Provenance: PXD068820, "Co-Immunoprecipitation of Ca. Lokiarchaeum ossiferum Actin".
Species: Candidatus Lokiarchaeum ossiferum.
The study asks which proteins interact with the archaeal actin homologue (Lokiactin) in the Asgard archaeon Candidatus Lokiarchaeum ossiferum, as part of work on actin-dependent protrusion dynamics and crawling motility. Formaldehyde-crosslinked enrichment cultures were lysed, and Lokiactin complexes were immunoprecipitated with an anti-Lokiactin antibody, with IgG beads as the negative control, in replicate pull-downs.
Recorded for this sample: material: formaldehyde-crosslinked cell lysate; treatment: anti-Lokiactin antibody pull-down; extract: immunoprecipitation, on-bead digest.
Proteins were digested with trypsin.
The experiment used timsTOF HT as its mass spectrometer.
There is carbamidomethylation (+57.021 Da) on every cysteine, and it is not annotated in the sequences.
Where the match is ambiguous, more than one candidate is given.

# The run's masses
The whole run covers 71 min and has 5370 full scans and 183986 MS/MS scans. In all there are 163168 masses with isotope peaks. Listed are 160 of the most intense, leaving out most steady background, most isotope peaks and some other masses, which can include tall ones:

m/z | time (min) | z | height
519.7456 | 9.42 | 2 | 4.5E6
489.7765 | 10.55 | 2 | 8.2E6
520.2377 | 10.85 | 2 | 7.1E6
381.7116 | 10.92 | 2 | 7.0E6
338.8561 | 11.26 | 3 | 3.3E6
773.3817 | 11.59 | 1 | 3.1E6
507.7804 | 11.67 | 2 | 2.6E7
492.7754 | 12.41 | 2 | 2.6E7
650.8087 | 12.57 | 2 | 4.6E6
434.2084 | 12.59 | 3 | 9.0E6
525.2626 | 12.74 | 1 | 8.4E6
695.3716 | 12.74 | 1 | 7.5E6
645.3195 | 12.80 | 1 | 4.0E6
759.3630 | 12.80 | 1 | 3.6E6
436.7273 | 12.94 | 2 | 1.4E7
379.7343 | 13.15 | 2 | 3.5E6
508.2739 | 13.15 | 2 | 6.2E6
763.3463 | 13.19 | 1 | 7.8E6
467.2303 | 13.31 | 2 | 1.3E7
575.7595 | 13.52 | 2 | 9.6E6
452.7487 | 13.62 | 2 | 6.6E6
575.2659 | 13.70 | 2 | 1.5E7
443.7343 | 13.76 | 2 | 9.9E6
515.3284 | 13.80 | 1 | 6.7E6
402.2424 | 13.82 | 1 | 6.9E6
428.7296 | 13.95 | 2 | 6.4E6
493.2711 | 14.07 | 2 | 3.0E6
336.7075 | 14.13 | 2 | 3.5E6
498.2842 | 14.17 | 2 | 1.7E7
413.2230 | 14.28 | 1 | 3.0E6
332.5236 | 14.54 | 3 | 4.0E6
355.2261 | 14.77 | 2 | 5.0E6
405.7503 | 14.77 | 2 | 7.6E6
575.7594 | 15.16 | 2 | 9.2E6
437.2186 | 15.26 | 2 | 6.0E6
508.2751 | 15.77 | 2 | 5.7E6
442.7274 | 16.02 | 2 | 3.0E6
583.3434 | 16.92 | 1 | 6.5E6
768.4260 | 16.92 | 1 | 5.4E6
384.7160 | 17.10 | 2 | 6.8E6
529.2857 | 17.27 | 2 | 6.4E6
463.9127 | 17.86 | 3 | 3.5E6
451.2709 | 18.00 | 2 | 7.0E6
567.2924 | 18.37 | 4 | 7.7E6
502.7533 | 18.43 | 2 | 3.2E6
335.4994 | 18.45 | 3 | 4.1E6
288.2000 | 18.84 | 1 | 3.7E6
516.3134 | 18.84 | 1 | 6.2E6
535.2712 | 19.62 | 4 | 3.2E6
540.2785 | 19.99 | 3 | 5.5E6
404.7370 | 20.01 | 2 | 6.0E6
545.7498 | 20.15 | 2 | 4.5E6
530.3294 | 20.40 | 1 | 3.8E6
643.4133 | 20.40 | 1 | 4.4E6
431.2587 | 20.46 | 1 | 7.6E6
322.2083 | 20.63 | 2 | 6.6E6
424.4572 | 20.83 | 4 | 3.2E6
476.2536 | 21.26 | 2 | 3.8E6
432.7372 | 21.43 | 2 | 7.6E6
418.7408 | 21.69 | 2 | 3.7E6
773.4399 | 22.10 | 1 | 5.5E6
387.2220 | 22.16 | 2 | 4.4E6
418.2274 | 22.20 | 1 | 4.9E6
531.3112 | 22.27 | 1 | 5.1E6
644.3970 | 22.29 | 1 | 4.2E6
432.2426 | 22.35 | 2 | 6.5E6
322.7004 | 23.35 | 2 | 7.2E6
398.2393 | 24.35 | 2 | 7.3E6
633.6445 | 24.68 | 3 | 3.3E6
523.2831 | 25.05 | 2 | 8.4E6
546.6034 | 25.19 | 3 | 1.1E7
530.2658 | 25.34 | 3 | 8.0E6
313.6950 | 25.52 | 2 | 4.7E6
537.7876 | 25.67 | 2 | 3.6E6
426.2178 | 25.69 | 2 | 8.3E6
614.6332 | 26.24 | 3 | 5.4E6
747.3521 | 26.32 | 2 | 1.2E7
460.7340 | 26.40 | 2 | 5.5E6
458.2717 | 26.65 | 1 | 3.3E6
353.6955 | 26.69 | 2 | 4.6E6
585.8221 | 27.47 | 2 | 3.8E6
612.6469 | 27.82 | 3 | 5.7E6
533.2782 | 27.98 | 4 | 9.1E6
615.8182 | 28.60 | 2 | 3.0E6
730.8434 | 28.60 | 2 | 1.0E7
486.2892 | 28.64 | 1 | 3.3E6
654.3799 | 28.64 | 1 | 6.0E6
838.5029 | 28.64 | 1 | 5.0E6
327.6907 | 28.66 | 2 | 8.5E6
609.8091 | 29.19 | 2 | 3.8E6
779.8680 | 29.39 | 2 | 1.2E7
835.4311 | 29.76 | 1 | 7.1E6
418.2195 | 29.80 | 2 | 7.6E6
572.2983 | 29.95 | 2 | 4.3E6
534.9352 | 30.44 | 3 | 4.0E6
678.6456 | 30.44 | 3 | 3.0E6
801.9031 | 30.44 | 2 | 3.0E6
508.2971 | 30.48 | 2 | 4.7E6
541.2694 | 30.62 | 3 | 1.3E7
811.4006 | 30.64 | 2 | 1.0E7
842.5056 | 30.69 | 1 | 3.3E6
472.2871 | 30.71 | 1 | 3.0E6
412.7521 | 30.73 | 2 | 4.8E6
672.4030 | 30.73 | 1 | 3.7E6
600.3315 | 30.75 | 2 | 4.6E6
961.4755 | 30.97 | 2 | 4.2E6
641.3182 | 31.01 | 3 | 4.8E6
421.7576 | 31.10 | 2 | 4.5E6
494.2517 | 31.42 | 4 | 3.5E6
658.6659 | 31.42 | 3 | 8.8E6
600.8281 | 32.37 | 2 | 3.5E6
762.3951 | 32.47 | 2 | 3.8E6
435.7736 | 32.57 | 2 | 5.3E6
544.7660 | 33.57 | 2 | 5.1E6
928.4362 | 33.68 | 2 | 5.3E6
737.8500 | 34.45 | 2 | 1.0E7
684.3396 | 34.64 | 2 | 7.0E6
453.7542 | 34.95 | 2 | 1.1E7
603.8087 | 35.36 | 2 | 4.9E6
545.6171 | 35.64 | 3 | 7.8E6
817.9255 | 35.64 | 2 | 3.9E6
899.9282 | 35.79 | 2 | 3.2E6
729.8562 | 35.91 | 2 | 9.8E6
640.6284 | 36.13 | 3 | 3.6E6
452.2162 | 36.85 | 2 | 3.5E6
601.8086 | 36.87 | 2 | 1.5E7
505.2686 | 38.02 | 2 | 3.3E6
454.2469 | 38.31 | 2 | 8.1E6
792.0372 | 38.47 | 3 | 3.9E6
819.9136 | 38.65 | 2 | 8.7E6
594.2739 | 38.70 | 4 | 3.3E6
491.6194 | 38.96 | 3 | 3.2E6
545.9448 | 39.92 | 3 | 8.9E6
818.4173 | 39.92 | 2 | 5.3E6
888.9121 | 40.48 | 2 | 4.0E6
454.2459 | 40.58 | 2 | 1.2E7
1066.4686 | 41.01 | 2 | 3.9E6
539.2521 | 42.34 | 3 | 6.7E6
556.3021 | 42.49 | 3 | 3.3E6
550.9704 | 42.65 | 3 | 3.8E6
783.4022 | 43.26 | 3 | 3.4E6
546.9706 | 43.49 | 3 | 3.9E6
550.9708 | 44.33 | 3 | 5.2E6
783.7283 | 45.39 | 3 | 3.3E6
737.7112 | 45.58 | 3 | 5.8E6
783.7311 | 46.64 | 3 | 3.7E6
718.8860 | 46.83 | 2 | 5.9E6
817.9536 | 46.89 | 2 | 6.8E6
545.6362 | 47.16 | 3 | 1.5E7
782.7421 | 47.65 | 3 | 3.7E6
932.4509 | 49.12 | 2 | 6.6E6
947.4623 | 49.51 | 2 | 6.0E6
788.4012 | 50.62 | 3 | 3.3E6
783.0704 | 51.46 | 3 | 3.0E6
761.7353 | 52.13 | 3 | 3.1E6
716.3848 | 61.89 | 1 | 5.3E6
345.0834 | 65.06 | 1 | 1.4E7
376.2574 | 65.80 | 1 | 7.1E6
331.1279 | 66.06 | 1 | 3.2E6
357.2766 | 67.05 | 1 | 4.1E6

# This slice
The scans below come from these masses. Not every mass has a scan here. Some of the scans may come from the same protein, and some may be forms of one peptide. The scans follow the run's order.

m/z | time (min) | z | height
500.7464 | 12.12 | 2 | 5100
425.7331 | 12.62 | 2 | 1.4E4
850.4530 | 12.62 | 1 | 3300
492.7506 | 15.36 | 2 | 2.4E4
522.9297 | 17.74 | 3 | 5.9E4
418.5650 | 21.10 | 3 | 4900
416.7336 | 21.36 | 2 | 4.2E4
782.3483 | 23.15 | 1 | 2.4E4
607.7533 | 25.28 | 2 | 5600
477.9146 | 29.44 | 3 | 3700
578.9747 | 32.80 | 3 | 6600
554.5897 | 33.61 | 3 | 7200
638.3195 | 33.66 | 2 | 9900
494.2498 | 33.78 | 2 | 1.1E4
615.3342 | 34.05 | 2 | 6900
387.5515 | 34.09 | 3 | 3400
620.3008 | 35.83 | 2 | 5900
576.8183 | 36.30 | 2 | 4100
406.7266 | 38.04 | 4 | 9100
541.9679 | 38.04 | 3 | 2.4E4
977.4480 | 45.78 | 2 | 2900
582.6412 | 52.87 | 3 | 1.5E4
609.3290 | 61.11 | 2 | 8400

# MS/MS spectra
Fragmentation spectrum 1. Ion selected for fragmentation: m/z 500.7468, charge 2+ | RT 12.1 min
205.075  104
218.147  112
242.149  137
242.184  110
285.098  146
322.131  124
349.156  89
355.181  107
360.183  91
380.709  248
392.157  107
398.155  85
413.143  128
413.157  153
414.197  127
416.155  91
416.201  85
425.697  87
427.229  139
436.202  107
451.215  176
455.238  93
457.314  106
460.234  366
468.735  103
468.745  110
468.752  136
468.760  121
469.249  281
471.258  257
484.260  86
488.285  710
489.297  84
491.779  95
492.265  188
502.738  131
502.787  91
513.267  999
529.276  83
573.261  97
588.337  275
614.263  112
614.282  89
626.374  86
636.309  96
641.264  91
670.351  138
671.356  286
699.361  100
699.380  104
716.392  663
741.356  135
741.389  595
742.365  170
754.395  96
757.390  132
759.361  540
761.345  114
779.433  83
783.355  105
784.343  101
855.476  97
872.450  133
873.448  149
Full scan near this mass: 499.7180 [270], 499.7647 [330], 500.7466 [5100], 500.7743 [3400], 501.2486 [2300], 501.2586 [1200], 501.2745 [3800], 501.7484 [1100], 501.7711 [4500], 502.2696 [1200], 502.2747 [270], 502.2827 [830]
Best match: M[Oxidation]HQIDAAAK
Match confidence: high, 99%
Protein: F420-non-reducing hydrogenase iron-sulfur subunit D domain-containing protein (NEF87_004619, A0ABY6I0I7)
Identified fragments: 218.147 y2; 285.098 b2; 413.157 b3; 427.229 y8^2+; 468.745 parent-64^2+; 588.337 y6; 641.264 b5; 699.361 y7-17; 716.392 y7; 783.355 b7

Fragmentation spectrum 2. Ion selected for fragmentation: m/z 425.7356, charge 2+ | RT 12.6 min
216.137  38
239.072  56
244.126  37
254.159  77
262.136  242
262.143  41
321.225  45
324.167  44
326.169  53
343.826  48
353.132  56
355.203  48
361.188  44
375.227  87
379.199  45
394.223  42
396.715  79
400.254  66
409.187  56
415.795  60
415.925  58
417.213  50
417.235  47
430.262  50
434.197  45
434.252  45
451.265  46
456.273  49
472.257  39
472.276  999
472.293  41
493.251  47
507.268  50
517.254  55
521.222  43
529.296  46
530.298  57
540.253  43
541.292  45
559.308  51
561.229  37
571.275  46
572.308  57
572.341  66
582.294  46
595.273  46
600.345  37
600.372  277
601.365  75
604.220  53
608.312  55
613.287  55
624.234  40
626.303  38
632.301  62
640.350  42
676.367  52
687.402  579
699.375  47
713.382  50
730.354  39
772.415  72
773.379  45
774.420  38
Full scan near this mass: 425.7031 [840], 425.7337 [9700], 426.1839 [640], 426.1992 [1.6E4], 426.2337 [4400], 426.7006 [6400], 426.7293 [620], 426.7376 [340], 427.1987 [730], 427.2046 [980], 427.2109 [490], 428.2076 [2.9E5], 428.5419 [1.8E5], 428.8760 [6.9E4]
Best match: YSKPIDK
Match confidence: high, 98%
Protein: 7,8-dihydro-6-hydroxymethylpterin dimethyltransferase (NEF87_003027, A0ABY6HT98)
Identified fragments: 216.137 internal SK; 244.126 y2-18; 262.143 y2; 361.188 b3-18; 375.227 y3; 379.199 b3; 472.276 y4; 572.308 b5-17; 600.372 y5; 687.402 y6

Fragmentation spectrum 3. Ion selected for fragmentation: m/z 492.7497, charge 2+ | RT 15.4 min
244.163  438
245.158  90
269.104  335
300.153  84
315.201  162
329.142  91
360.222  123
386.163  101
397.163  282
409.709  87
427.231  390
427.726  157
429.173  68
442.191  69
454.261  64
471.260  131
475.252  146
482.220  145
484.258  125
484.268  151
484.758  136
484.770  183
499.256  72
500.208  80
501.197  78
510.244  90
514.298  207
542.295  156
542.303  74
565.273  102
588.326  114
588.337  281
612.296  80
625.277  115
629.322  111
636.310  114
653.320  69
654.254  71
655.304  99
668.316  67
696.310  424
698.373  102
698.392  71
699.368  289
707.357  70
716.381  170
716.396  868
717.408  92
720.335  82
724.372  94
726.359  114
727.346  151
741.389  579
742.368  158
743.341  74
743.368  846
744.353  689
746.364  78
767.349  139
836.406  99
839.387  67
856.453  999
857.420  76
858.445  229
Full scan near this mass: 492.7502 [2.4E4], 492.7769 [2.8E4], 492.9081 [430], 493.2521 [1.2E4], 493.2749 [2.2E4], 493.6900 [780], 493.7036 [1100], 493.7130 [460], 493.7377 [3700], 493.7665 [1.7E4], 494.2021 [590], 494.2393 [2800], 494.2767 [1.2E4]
Against scan 1, this peptide measures about 15.99 Da lighter. Shared peaks include scan 1's y6, y7 and y8^2+. Shifted by that mass: that scan's b2 to 269.104, b3 to 397.163, b5 to 625.277, b7 to 767.349.
Best match: MHQIDAAAK
Match confidence: high, 99%
Protein: F420-non-reducing hydrogenase iron-sulfur subunit D domain-containing protein (NEF87_004619, A0ABY6I0I7)
Identified fragments: 269.104 b2; 300.153 internal IDA; 360.222 y4; 397.163 b3; 427.231 y8^2+; 475.252 y5; 510.244 b4; 588.337 y6; 625.277 b5; 668.316 a6; 696.310 b6; 698.392 y7-18; 699.368 y7-17; 716.396 y7; 767.349 b7
Probably mixed in: KLNDAQAPK [z=2] - 244.163 y2; 315.201 y3; 514.298 y5; 542.295 b5; 629.322 y6; 741.389 b7; 743.368 y7; 856.453 y8

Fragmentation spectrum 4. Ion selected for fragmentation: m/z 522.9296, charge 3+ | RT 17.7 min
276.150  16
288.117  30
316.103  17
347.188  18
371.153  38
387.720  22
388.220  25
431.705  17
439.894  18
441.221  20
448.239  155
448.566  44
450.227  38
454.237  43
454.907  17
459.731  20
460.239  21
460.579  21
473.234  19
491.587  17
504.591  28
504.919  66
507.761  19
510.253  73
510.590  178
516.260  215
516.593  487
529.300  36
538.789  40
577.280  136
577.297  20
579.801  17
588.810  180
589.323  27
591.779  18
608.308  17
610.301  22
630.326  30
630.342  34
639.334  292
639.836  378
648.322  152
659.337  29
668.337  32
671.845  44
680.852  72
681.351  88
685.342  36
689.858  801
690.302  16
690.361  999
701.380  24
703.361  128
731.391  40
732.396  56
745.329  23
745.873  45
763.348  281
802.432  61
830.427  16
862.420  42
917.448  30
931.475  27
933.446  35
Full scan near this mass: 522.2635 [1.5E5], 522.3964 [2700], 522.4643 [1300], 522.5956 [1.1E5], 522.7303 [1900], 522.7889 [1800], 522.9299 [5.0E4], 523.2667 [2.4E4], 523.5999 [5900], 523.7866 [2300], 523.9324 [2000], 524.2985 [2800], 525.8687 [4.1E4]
Best match: none found

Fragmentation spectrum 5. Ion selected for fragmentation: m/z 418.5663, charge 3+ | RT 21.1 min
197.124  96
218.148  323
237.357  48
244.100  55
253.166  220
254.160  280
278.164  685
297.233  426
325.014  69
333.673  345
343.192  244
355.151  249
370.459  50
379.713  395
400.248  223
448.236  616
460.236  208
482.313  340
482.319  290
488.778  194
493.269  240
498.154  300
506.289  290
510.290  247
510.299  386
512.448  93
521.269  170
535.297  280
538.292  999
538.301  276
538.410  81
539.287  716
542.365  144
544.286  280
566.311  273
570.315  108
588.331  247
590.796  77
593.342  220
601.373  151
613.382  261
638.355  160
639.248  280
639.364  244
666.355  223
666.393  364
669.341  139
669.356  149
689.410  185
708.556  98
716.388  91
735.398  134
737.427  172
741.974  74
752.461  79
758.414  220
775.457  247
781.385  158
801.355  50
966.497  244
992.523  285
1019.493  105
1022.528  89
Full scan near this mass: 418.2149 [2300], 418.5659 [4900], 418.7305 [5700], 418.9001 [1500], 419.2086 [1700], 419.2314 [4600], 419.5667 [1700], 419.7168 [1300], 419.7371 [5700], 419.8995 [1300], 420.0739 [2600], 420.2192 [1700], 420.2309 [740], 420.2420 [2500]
Compared with scan 3, the neutral mass is about 269.19 Da heavier. Shared peaks include that scan's y6 and y7. Moved by the same mass: scan 3's b2 to 538.292 (b4 here), b3 to 666.355 (b5 here).
Best match: LRMHQIDAAAK
Match confidence: medium, 80%
Next best: other (very low, 20%)
Protein: F420-non-reducing hydrogenase iron-sulfur subunit D domain-containing protein (NEF87_004619, A0ABY6I0I7), if the peptide is right
Identified fragments: 218.148 y2; 253.166 b2-17; 333.673 b5^2+; 343.192 y4-17; 510.290 a4; 521.269 b4-17; 538.292 b4; 570.315 y6-18; 588.331 y6; 638.355 a5; 666.355 b5; 716.388 y7; 966.497 y9-18; 1019.493 b9-17

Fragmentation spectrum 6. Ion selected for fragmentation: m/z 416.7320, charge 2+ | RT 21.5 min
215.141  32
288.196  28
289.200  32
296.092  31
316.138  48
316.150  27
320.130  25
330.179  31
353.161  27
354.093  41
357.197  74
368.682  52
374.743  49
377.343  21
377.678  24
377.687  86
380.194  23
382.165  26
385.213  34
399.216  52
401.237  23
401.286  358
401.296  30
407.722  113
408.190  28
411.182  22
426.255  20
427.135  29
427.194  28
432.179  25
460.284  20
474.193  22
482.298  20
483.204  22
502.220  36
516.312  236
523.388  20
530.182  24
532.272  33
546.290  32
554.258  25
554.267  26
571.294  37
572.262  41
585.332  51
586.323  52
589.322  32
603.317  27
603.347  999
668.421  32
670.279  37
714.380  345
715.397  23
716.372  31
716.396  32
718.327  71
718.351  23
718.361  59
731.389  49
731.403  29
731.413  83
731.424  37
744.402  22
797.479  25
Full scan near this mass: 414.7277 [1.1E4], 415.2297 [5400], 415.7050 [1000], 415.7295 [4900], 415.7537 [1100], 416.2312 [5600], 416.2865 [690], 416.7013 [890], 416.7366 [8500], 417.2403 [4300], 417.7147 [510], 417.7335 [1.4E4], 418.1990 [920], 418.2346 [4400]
Best match: TQSDLIR
Match confidence: fairly high, 95%
Protein: 7,8-dihydro-6-hydroxymethylpterin dimethyltransferase (NEF87_003027, A0ABY6HT98)
Identified fragments: 316.150 internal SDL; 357.197 y6-18^2+; 401.286 y3; 407.722 parent-18^2+; 432.179 b4; 516.312 y4; 585.332 y5-18; 586.323 y5-17; 603.347 y5; 714.380 y6-17; 731.403 y6

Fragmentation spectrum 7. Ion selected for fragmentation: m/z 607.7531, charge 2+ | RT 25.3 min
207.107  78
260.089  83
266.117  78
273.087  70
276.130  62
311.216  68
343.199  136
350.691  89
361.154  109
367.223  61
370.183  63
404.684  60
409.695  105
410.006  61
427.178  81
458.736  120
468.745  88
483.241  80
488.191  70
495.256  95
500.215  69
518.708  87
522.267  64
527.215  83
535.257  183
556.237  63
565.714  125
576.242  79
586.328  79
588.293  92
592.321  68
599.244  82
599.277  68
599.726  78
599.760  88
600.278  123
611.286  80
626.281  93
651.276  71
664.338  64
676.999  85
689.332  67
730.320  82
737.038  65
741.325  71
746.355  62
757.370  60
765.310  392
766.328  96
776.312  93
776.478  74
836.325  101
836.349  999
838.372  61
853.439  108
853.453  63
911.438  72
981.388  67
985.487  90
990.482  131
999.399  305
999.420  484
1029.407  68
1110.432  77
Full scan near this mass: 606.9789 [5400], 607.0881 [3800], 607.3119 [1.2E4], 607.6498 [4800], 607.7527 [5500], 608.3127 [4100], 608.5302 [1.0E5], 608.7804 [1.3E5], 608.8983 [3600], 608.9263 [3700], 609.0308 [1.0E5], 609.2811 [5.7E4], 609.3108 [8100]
Best match: NTYADDLDCK
Match confidence: fairly high, 90%
Protein: 7,8-dihydro-6-hydroxymethylpterin dimethyltransferase (NEF87_003027, A0ABY6HT98)
Identified fragments: 361.154 b3-18; 500.215 y8^2+; 535.257 y4; 599.244 parent-17^2+; 765.310 y6; 776.312 b7-17; 836.349 y7; 981.388 y8-18; 999.399 y8

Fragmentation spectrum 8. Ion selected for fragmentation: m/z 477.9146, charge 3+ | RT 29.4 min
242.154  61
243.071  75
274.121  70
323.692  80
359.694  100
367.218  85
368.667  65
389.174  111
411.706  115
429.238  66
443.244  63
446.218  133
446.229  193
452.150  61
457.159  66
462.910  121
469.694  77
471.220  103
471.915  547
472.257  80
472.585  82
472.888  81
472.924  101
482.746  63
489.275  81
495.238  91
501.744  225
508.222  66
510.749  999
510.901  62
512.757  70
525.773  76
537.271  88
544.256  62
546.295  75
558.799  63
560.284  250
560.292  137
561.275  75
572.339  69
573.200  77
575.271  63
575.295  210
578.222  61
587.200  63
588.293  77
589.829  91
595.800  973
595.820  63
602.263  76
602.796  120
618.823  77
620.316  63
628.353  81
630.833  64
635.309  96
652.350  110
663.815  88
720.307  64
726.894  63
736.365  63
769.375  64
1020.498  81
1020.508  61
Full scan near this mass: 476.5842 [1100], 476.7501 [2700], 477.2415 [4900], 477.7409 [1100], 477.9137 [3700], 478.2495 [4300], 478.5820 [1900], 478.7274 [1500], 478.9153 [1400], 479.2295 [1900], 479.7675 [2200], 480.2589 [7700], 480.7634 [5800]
Best match: QLAVEMDNTVRR
Match confidence: fairly high, 90%
Protein: F420-non-reducing hydrogenase iron-sulfur subunit D domain-containing protein (NEF87_004619, A0ABY6I0I7)
Identified fragments: 242.154 b2; 446.229 y7^2+; 471.915 parent-18^3+; 501.744 y8-18^2+; 510.749 y8^2+; 560.284 y9^2+; 595.800 y10^2+; 620.316 b11-18^2+; 628.353 y5-17; 652.350 y11^2+; 1020.498 y8

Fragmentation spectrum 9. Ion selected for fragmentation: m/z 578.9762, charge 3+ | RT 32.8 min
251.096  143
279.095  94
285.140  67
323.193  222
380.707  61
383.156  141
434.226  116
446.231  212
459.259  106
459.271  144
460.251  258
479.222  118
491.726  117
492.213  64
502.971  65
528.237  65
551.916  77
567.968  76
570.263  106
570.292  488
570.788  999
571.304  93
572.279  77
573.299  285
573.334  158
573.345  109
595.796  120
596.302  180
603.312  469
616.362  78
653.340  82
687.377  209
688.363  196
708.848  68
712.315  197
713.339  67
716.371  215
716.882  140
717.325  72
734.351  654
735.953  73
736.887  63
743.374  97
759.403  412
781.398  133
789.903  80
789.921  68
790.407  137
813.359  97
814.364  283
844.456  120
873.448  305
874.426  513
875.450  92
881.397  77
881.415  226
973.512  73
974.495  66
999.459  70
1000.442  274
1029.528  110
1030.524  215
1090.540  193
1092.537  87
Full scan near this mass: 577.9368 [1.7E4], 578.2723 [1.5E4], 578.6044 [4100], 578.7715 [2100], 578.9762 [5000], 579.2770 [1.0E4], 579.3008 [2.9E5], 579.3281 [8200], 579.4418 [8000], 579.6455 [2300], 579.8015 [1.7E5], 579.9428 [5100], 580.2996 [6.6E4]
Best match: FRQLAVEMDNTVRR
Match confidence: fairly high, 90%
Protein: F420-non-reducing hydrogenase iron-sulfur subunit D domain-containing protein (NEF87_004619, A0ABY6I0I7)
Identified fragments: 323.193 y5^2+; 380.707 y6^2+; 446.231 y7^2+; 573.299 parent-17^3+; 595.796 y10^2+; 616.362 b5; 716.371 y12^2+; 743.374 y6-17; 844.456 b7; 873.448 y7-18; 874.426 y7-17; 1090.540 b9

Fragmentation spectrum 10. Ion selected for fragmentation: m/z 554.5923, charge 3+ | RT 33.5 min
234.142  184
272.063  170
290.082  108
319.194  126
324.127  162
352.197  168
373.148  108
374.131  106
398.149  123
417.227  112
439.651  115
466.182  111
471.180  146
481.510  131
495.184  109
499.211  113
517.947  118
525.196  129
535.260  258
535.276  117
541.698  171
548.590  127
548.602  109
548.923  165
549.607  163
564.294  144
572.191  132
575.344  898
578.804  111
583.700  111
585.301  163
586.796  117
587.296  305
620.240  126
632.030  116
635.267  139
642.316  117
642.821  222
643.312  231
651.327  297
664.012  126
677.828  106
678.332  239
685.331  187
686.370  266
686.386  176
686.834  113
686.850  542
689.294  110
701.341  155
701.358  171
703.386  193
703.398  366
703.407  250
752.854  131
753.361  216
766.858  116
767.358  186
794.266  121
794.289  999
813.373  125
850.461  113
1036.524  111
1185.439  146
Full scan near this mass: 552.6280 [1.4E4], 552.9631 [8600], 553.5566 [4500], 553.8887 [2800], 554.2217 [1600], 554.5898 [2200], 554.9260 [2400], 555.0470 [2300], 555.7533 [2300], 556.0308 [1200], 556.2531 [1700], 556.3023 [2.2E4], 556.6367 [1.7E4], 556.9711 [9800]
Best match: ECAQHGEFQDIISK
Match confidence: high, 99%
Protein: 7,8-dihydro-6-hydroxymethylpterin dimethyltransferase (NEF87_003027, A0ABY6HT98)
Identified fragments: 234.142 y2; 290.082 b2; 324.127 internal HGE; 352.197 y6^2+; 417.227 y7-17^2+; 471.180 b8-18^2+; 548.590 parent-18^3+; 548.923 parent-17^3+; 575.344 y5; 587.296 y10^2+; 642.316 y11-18^2+; 642.821 y11-17^2+; 651.327 y11^2+; 677.828 y12-18^2+; 678.332 y12-17^2+; 686.370 y6-17; 686.850 y12^2+; 703.398 y6; 766.858 y13^2+; 767.358 y13^2+ iso1; 794.289 b7-18; 850.461 y7; 1036.524 y9; 1185.439 b10-17

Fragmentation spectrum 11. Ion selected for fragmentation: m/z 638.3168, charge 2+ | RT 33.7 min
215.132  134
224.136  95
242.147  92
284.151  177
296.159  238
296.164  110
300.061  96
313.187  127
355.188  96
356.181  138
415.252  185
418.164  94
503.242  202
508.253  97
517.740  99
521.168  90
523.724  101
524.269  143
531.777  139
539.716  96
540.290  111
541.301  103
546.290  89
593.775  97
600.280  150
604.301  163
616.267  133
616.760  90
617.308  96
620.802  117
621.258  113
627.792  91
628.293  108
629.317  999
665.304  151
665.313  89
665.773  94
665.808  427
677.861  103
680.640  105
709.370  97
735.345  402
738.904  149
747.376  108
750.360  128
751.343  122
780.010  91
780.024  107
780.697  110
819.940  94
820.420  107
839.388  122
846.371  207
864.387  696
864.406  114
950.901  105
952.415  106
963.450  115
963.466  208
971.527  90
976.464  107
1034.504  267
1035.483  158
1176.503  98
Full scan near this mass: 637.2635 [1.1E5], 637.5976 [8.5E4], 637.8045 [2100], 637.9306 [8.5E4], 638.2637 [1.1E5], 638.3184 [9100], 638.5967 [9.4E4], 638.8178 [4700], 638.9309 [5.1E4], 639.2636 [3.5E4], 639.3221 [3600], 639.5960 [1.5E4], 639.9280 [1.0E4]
Best match: QLAVEMDNTVR
Match confidence: high, 99%
Protein: F420-non-reducing hydrogenase iron-sulfur subunit D domain-containing protein (NEF87_004619, A0ABY6I0I7)
Identified fragments: 224.136 b2-18; 242.147 b2; 296.159 b3-17; 313.187 b3; 524.269 b5-17; 541.301 b5; 604.301 y5; 629.317 parent-18^2+; 735.345 y6; 846.371 y7-18; 864.387 y7; 963.450 y8; 1034.504 y9

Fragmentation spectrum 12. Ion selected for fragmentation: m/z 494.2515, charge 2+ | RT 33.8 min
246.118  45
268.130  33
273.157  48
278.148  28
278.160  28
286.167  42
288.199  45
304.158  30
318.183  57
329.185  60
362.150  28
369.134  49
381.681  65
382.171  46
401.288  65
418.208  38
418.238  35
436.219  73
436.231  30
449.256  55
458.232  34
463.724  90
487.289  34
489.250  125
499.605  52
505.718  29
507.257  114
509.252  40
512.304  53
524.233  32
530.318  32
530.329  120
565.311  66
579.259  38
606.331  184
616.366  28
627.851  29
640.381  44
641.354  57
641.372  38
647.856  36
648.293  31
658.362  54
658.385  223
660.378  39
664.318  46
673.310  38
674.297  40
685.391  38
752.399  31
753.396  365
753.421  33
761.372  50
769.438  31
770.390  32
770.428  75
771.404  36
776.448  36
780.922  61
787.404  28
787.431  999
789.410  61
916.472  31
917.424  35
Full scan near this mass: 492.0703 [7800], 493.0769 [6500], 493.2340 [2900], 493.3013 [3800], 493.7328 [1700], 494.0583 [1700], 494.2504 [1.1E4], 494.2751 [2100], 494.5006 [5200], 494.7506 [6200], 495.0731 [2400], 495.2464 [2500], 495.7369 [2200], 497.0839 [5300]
Best match: AYFVAGTMK
Match confidence: high, 99%
Protein: 7,8-dihydro-6-hydroxymethylpterin dimethyltransferase (NEF87_003027, A0ABY6HT98)
Identified fragments: 278.148 y2; 382.171 b3; 418.208 y4-18; 436.219 y4; 489.250 y5-18; 507.257 y5; 606.331 y6; 753.396 y7; 916.472 y8

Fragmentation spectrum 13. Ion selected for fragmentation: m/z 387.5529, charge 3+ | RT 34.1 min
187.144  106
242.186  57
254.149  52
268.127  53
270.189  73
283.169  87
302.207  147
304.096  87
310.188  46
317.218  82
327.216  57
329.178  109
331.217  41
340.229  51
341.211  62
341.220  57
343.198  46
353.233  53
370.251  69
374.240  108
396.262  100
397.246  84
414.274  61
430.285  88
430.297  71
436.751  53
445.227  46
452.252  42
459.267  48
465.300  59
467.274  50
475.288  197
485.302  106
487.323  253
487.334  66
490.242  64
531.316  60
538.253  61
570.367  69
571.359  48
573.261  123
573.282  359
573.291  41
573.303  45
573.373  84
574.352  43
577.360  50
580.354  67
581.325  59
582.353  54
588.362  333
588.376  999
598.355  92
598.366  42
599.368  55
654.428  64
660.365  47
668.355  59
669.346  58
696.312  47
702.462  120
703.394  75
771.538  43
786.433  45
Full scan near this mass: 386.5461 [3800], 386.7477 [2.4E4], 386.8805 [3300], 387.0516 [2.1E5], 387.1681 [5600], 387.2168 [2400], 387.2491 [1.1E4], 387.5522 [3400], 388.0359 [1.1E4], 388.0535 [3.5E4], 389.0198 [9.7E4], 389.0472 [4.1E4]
Best match: IRGMDLTNIK
Match confidence: high, 99%
Protein: 7,8-dihydro-6-hydroxymethylpterin dimethyltransferase (NEF87_003027, A0ABY6HT98)
Identified fragments: 242.186 y2-18; 270.189 b2; 304.096 internal GMD; 310.188 b3-17; 327.216 b3; 343.198 y6-18^2+; 374.240 y3; 475.288 y4; 570.367 y5-18; 573.282 b5; 588.376 y5; 668.355 b6-18; 669.346 b6-17; 703.394 y6

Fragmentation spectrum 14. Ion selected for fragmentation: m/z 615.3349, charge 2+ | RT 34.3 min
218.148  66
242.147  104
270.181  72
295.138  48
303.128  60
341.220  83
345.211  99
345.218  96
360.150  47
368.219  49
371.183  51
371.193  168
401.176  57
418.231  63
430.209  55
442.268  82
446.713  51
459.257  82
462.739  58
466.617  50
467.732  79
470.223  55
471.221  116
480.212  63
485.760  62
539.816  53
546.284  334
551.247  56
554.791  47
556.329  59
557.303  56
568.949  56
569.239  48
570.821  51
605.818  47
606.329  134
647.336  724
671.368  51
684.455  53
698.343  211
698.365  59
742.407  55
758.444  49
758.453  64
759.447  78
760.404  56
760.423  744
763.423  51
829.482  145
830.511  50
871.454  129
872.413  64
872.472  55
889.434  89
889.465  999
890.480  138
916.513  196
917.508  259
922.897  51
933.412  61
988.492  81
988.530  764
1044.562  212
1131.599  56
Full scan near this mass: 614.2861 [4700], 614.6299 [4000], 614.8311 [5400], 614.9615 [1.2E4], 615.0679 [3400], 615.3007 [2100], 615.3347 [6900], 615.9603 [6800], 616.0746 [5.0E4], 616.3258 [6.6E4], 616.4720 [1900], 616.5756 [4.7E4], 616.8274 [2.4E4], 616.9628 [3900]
Best match: AGIVELTSNPTK
Match confidence: high, 99%
Protein: DUF4303 domain-containing protein (NEF87_004559, A0ABY6I0D0)
Identified fragments: 242.147 b3; 270.181 internal GIV; 303.128 internal TSN; 341.220 b4; 345.211 y3; 459.257 y4; 485.760 y9-18^2+; 546.284 y5; 570.821 y11-18^2+; 606.329 parent-18^2+; 647.336 y6; 742.407 y7-18; 760.423 y7; 871.454 y8-18; 889.465 y8; 988.530 y9

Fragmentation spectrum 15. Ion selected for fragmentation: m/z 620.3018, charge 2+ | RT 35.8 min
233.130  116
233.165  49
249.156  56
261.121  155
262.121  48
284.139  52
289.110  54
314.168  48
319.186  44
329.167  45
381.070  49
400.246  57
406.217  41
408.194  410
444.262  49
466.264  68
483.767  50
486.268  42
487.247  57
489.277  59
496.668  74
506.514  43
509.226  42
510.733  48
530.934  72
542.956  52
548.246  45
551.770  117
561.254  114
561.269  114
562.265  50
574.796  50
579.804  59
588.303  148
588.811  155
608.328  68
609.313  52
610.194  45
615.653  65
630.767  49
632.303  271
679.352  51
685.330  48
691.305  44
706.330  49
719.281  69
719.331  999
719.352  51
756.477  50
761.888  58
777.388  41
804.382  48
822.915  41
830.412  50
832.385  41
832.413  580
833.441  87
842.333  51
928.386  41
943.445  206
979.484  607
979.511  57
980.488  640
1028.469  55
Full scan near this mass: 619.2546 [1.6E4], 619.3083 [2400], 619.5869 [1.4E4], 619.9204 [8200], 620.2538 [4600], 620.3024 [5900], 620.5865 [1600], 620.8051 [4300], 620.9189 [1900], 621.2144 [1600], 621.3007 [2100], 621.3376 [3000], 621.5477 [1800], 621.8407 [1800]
Best match: M[Oxidation]IFISAAEGER
Match confidence: high, 98%
Protein: F420-non-reducing hydrogenase iron-sulfur subunit D domain-containing protein (NEF87_004619, A0ABY6I0I7)
Identified fragments: 233.130 a2; 408.194 b3; 561.269 y5; 588.303 parent-64^2+; 632.303 y6; 679.352 b6; 719.331 y7; 832.413 y8; 979.484 y9; 980.488 y9 iso1

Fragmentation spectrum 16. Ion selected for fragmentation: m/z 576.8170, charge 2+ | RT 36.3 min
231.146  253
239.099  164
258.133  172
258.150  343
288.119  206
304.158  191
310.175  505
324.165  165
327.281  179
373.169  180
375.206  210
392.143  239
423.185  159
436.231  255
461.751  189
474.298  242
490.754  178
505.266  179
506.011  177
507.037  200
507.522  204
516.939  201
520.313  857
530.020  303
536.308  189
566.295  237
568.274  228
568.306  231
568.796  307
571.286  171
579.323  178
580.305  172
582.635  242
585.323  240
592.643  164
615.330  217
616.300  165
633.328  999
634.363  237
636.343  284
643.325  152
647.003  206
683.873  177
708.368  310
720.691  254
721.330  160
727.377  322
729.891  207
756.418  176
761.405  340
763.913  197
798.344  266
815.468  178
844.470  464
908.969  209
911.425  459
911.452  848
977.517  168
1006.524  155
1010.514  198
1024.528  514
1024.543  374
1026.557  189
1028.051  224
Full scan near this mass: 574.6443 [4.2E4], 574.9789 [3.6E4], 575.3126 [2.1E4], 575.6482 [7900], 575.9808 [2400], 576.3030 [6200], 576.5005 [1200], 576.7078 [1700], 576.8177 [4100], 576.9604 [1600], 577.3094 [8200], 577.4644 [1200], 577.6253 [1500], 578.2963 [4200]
Best match: KLFEDPIYK
Match confidence: medium, 75%
Next best: other (very low, 25%)
Protein: 7,8-dihydro-6-hydroxymethylpterin dimethyltransferase (NEF87_003027, A0ABY6HT98), if the peptide is right
Identified fragments: 310.175 y2; 392.143 internal FED; 520.313 y4; 568.306 parent-17^2+; 616.300 b5-17; 633.328 b5; 911.452 y7; 1006.524 b8; 1024.528 y8

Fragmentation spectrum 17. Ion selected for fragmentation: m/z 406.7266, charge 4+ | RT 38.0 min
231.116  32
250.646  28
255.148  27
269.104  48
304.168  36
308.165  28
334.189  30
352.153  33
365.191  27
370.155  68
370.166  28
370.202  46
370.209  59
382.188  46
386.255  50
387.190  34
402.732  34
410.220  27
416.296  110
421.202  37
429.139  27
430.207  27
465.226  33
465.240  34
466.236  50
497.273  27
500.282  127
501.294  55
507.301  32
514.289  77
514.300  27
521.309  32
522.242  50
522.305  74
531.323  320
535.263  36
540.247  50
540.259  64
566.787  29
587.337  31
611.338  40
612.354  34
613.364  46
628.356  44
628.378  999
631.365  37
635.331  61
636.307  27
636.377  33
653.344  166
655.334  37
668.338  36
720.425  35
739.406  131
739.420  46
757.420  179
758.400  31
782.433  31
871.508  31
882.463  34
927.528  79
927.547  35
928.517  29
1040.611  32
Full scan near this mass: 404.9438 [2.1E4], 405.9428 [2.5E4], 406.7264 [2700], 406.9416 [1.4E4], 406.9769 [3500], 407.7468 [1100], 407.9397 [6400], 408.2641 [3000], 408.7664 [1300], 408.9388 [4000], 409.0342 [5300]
Best match: TIMHTIGLEPDRLK
Match confidence: high, 99%
Protein: F420-non-reducing hydrogenase iron-sulfur subunit D domain-containing protein (NEF87_004619, A0ABY6I0I7)
Identified fragments: 370.155 internal MHT; 370.209 y6-18^2+; 382.188 internal IMH; 416.296 y3; 465.226 b4-18; 514.300 y4-17; 531.323 y4; 628.378 y5; 757.420 y6; 927.528 y8; 1040.611 y9

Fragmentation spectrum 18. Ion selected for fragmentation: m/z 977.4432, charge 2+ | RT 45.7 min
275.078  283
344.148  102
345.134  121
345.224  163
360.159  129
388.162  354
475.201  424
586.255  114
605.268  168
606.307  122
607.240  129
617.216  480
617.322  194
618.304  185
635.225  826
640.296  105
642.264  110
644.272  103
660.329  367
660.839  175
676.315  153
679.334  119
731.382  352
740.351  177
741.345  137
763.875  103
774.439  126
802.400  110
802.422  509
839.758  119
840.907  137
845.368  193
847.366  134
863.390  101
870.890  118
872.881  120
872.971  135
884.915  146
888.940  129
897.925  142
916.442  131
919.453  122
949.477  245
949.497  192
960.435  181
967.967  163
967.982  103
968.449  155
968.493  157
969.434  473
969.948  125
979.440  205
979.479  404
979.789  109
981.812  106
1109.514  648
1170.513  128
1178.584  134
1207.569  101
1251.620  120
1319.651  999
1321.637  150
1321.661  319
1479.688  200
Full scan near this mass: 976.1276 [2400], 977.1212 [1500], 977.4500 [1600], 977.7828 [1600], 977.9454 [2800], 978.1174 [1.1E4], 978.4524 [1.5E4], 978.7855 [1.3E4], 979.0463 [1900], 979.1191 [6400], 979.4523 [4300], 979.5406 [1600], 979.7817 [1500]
Best match: CNLSCPICFANSNALGR
Match confidence: high, 99%
Protein: 7,8-dihydro-6-hydroxymethylpterin dimethyltransferase (NEF87_003027, A0ABY6HT98)
Identified fragments: 275.078 b2; 345.224 y3; 388.162 b3; 475.201 b4; 617.216 b5-18; 635.225 b5; 660.329 y12^2+; 731.382 y7; 740.351 y13^2+; 802.422 y8; 845.368 b7; 949.477 y9; 968.449 parent-18^2+; 1109.514 y10; 1319.651 y12; 1479.688 y13

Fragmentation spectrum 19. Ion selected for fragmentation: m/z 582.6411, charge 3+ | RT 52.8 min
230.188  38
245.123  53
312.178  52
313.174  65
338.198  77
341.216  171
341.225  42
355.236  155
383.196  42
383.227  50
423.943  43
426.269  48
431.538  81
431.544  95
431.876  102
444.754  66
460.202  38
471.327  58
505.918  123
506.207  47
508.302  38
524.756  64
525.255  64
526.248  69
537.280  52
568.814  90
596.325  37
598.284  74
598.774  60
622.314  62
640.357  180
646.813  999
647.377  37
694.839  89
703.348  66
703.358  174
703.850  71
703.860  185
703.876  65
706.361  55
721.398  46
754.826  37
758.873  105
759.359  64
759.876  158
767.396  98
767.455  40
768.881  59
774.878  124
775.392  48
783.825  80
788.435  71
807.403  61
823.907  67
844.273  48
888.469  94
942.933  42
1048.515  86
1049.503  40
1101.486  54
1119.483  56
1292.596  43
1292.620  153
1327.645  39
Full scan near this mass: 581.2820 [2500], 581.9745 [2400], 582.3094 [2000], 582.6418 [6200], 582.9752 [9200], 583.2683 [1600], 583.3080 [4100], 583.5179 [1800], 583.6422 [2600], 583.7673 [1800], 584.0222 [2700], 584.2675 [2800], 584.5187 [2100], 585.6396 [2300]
Best match: VLQIPFCTFNTIHR
Match confidence: high, 99%
Protein: 7,8-dihydro-6-hydroxymethylpterin dimethyltransferase (NEF87_003027, A0ABY6HT98)
Identified fragments: 312.178 y2; 341.216 b3; 355.236 internal LQI; 506.207 internal PFCT; 508.302 y4-18; 524.756 y8^2+; 525.255 y8^2+ iso1; 598.284 y9^2+; 640.357 y5; 646.813 y10^2+; 694.839 y11-17^2+; 703.358 y11^2+; 703.860 y11^2+ iso1; 758.873 y12-17^2+; 767.396 y12^2+; 888.469 y7; 1048.515 y8; 1292.620 y10

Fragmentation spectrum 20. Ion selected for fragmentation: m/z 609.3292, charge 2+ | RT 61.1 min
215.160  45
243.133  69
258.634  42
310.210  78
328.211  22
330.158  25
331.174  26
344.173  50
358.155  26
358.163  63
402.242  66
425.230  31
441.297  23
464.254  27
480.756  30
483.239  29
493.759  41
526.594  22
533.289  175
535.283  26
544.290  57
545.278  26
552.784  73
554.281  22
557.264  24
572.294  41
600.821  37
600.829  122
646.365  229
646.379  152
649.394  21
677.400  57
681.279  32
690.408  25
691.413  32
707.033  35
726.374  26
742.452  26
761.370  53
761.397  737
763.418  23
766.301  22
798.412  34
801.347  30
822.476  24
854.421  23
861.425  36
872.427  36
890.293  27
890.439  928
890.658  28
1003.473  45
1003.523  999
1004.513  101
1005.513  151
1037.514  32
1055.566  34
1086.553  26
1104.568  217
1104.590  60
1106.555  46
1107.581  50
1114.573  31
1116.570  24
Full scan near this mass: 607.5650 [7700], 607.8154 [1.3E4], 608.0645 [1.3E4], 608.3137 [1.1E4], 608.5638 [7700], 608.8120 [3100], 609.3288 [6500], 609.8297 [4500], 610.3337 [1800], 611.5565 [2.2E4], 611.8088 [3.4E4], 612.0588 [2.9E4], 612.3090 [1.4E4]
Best match: ITLEDLMNLR
Match confidence: high, 99%
Protein: 7,8-dihydro-6-hydroxymethylpterin dimethyltransferase (NEF87_003027, A0ABY6HT98)
Identified fragments: 243.133 internal LE; 310.210 b3-18; 358.163 internal LED; 402.242 y3; 493.759 y8-17^2+; 533.289 y4; 552.784 y9^2+; 554.281 b5-18; 572.294 b5; 600.821 parent-17^2+; 646.365 y5; 761.397 y6; 798.412 b7-18; 872.427 y7-18; 890.439 y7; 1003.523 y8; 1086.553 y9-18; 1104.568 y9

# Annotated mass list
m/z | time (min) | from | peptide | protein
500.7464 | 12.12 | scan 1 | M[Oxidation]HQIDAAAK | F420-non-reducing hydrogenase iron-sulfur subunit D domain-containing protein (A0ABY6I0I7)
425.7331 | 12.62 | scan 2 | YSKPIDK | 7,8-dihydro-6-hydroxymethylpterin dimethyltransferase (A0ABY6HT98)
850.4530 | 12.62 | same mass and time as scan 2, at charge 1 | YSKPIDK | 7,8-dihydro-6-hydroxymethylpterin dimethyltransferase (A0ABY6HT98)
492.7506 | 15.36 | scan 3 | MHQIDAAAK | F420-non-reducing hydrogenase iron-sulfur subunit D domain-containing protein (A0ABY6I0I7)
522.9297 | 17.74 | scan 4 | unknown | -
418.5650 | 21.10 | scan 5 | LRMHQIDAAAK (uncertain) | F420-non-reducing hydrogenase iron-sulfur subunit D domain-containing protein (A0ABY6I0I7), if the peptide is right
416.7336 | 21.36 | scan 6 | TQSDLIR | 7,8-dihydro-6-hydroxymethylpterin dimethyltransferase (A0ABY6HT98)
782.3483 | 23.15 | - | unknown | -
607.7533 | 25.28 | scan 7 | NTYADDLDCK | 7,8-dihydro-6-hydroxymethylpterin dimethyltransferase (A0ABY6HT98)
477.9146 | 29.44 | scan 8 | QLAVEMDNTVRR | F420-non-reducing hydrogenase iron-sulfur subunit D domain-containing protein (A0ABY6I0I7)
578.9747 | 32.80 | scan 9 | FRQLAVEMDNTVRR | F420-non-reducing hydrogenase iron-sulfur subunit D domain-containing protein (A0ABY6I0I7)
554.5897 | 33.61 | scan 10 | ECAQHGEFQDIISK | 7,8-dihydro-6-hydroxymethylpterin dimethyltransferase (A0ABY6HT98)
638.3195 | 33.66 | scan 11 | QLAVEMDNTVR | F420-non-reducing hydrogenase iron-sulfur subunit D domain-containing protein (A0ABY6I0I7)
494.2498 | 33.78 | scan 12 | AYFVAGTMK | 7,8-dihydro-6-hydroxymethylpterin dimethyltransferase (A0ABY6HT98)
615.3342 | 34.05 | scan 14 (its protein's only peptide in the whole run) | AGIVELTSNPTK | DUF4303 domain-containing protein (A0ABY6I0D0) (rests on one peptide)
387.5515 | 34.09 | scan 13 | IRGMDLTNIK | 7,8-dihydro-6-hydroxymethylpterin dimethyltransferase (A0ABY6HT98)
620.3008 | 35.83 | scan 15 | M[Oxidation]IFISAAEGER | F420-non-reducing hydrogenase iron-sulfur subunit D domain-containing protein (A0ABY6I0I7)
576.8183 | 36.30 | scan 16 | KLFEDPIYK (uncertain) | 7,8-dihydro-6-hydroxymethylpterin dimethyltransferase (A0ABY6HT98), if the peptide is right
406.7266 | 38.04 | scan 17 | TIMHTIGLEPDRLK | F420-non-reducing hydrogenase iron-sulfur subunit D domain-containing protein (A0ABY6I0I7)
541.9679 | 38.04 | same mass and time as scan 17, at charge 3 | TIMHTIGLEPDRLK | F420-non-reducing hydrogenase iron-sulfur subunit D domain-containing protein (A0ABY6I0I7)
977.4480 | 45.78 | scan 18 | CNLSCPICFANSNALGR | 7,8-dihydro-6-hydroxymethylpterin dimethyltransferase (A0ABY6HT98)
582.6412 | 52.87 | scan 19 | VLQIPFCTFNTIHR | 7,8-dihydro-6-hydroxymethylpterin dimethyltransferase (A0ABY6HT98)
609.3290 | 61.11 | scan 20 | ITLEDLMNLR | 7,8-dihydro-6-hydroxymethylpterin dimethyltransferase (A0ABY6HT98)

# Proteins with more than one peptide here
- Scans 1, 3, 8, 9, 11, 15 and 17: 6 peptides of F420-non-reducing hydrogenase iron-sulfur subunit D domain-containing protein (NEF87_004619, A0ABY6I0I7). These scans cover residues 16-54 and 62-70 of its 81 residues. Scan 5 may belong here too.
- Scans 2, 6, 7, 10, 12, 13, 18, 19 and 20: 9 peptides of 7,8-dihydro-6-hydroxymethylpterin dimethyltransferase (NEF87_003027, A0ABY6HT98). These scans cover residues 2-8, 42-55, 64-73, 115-131, 231-240, 298-307, 443-451, 527-540 and 551-557 of its 573 residues. Scan 16 may belong here too.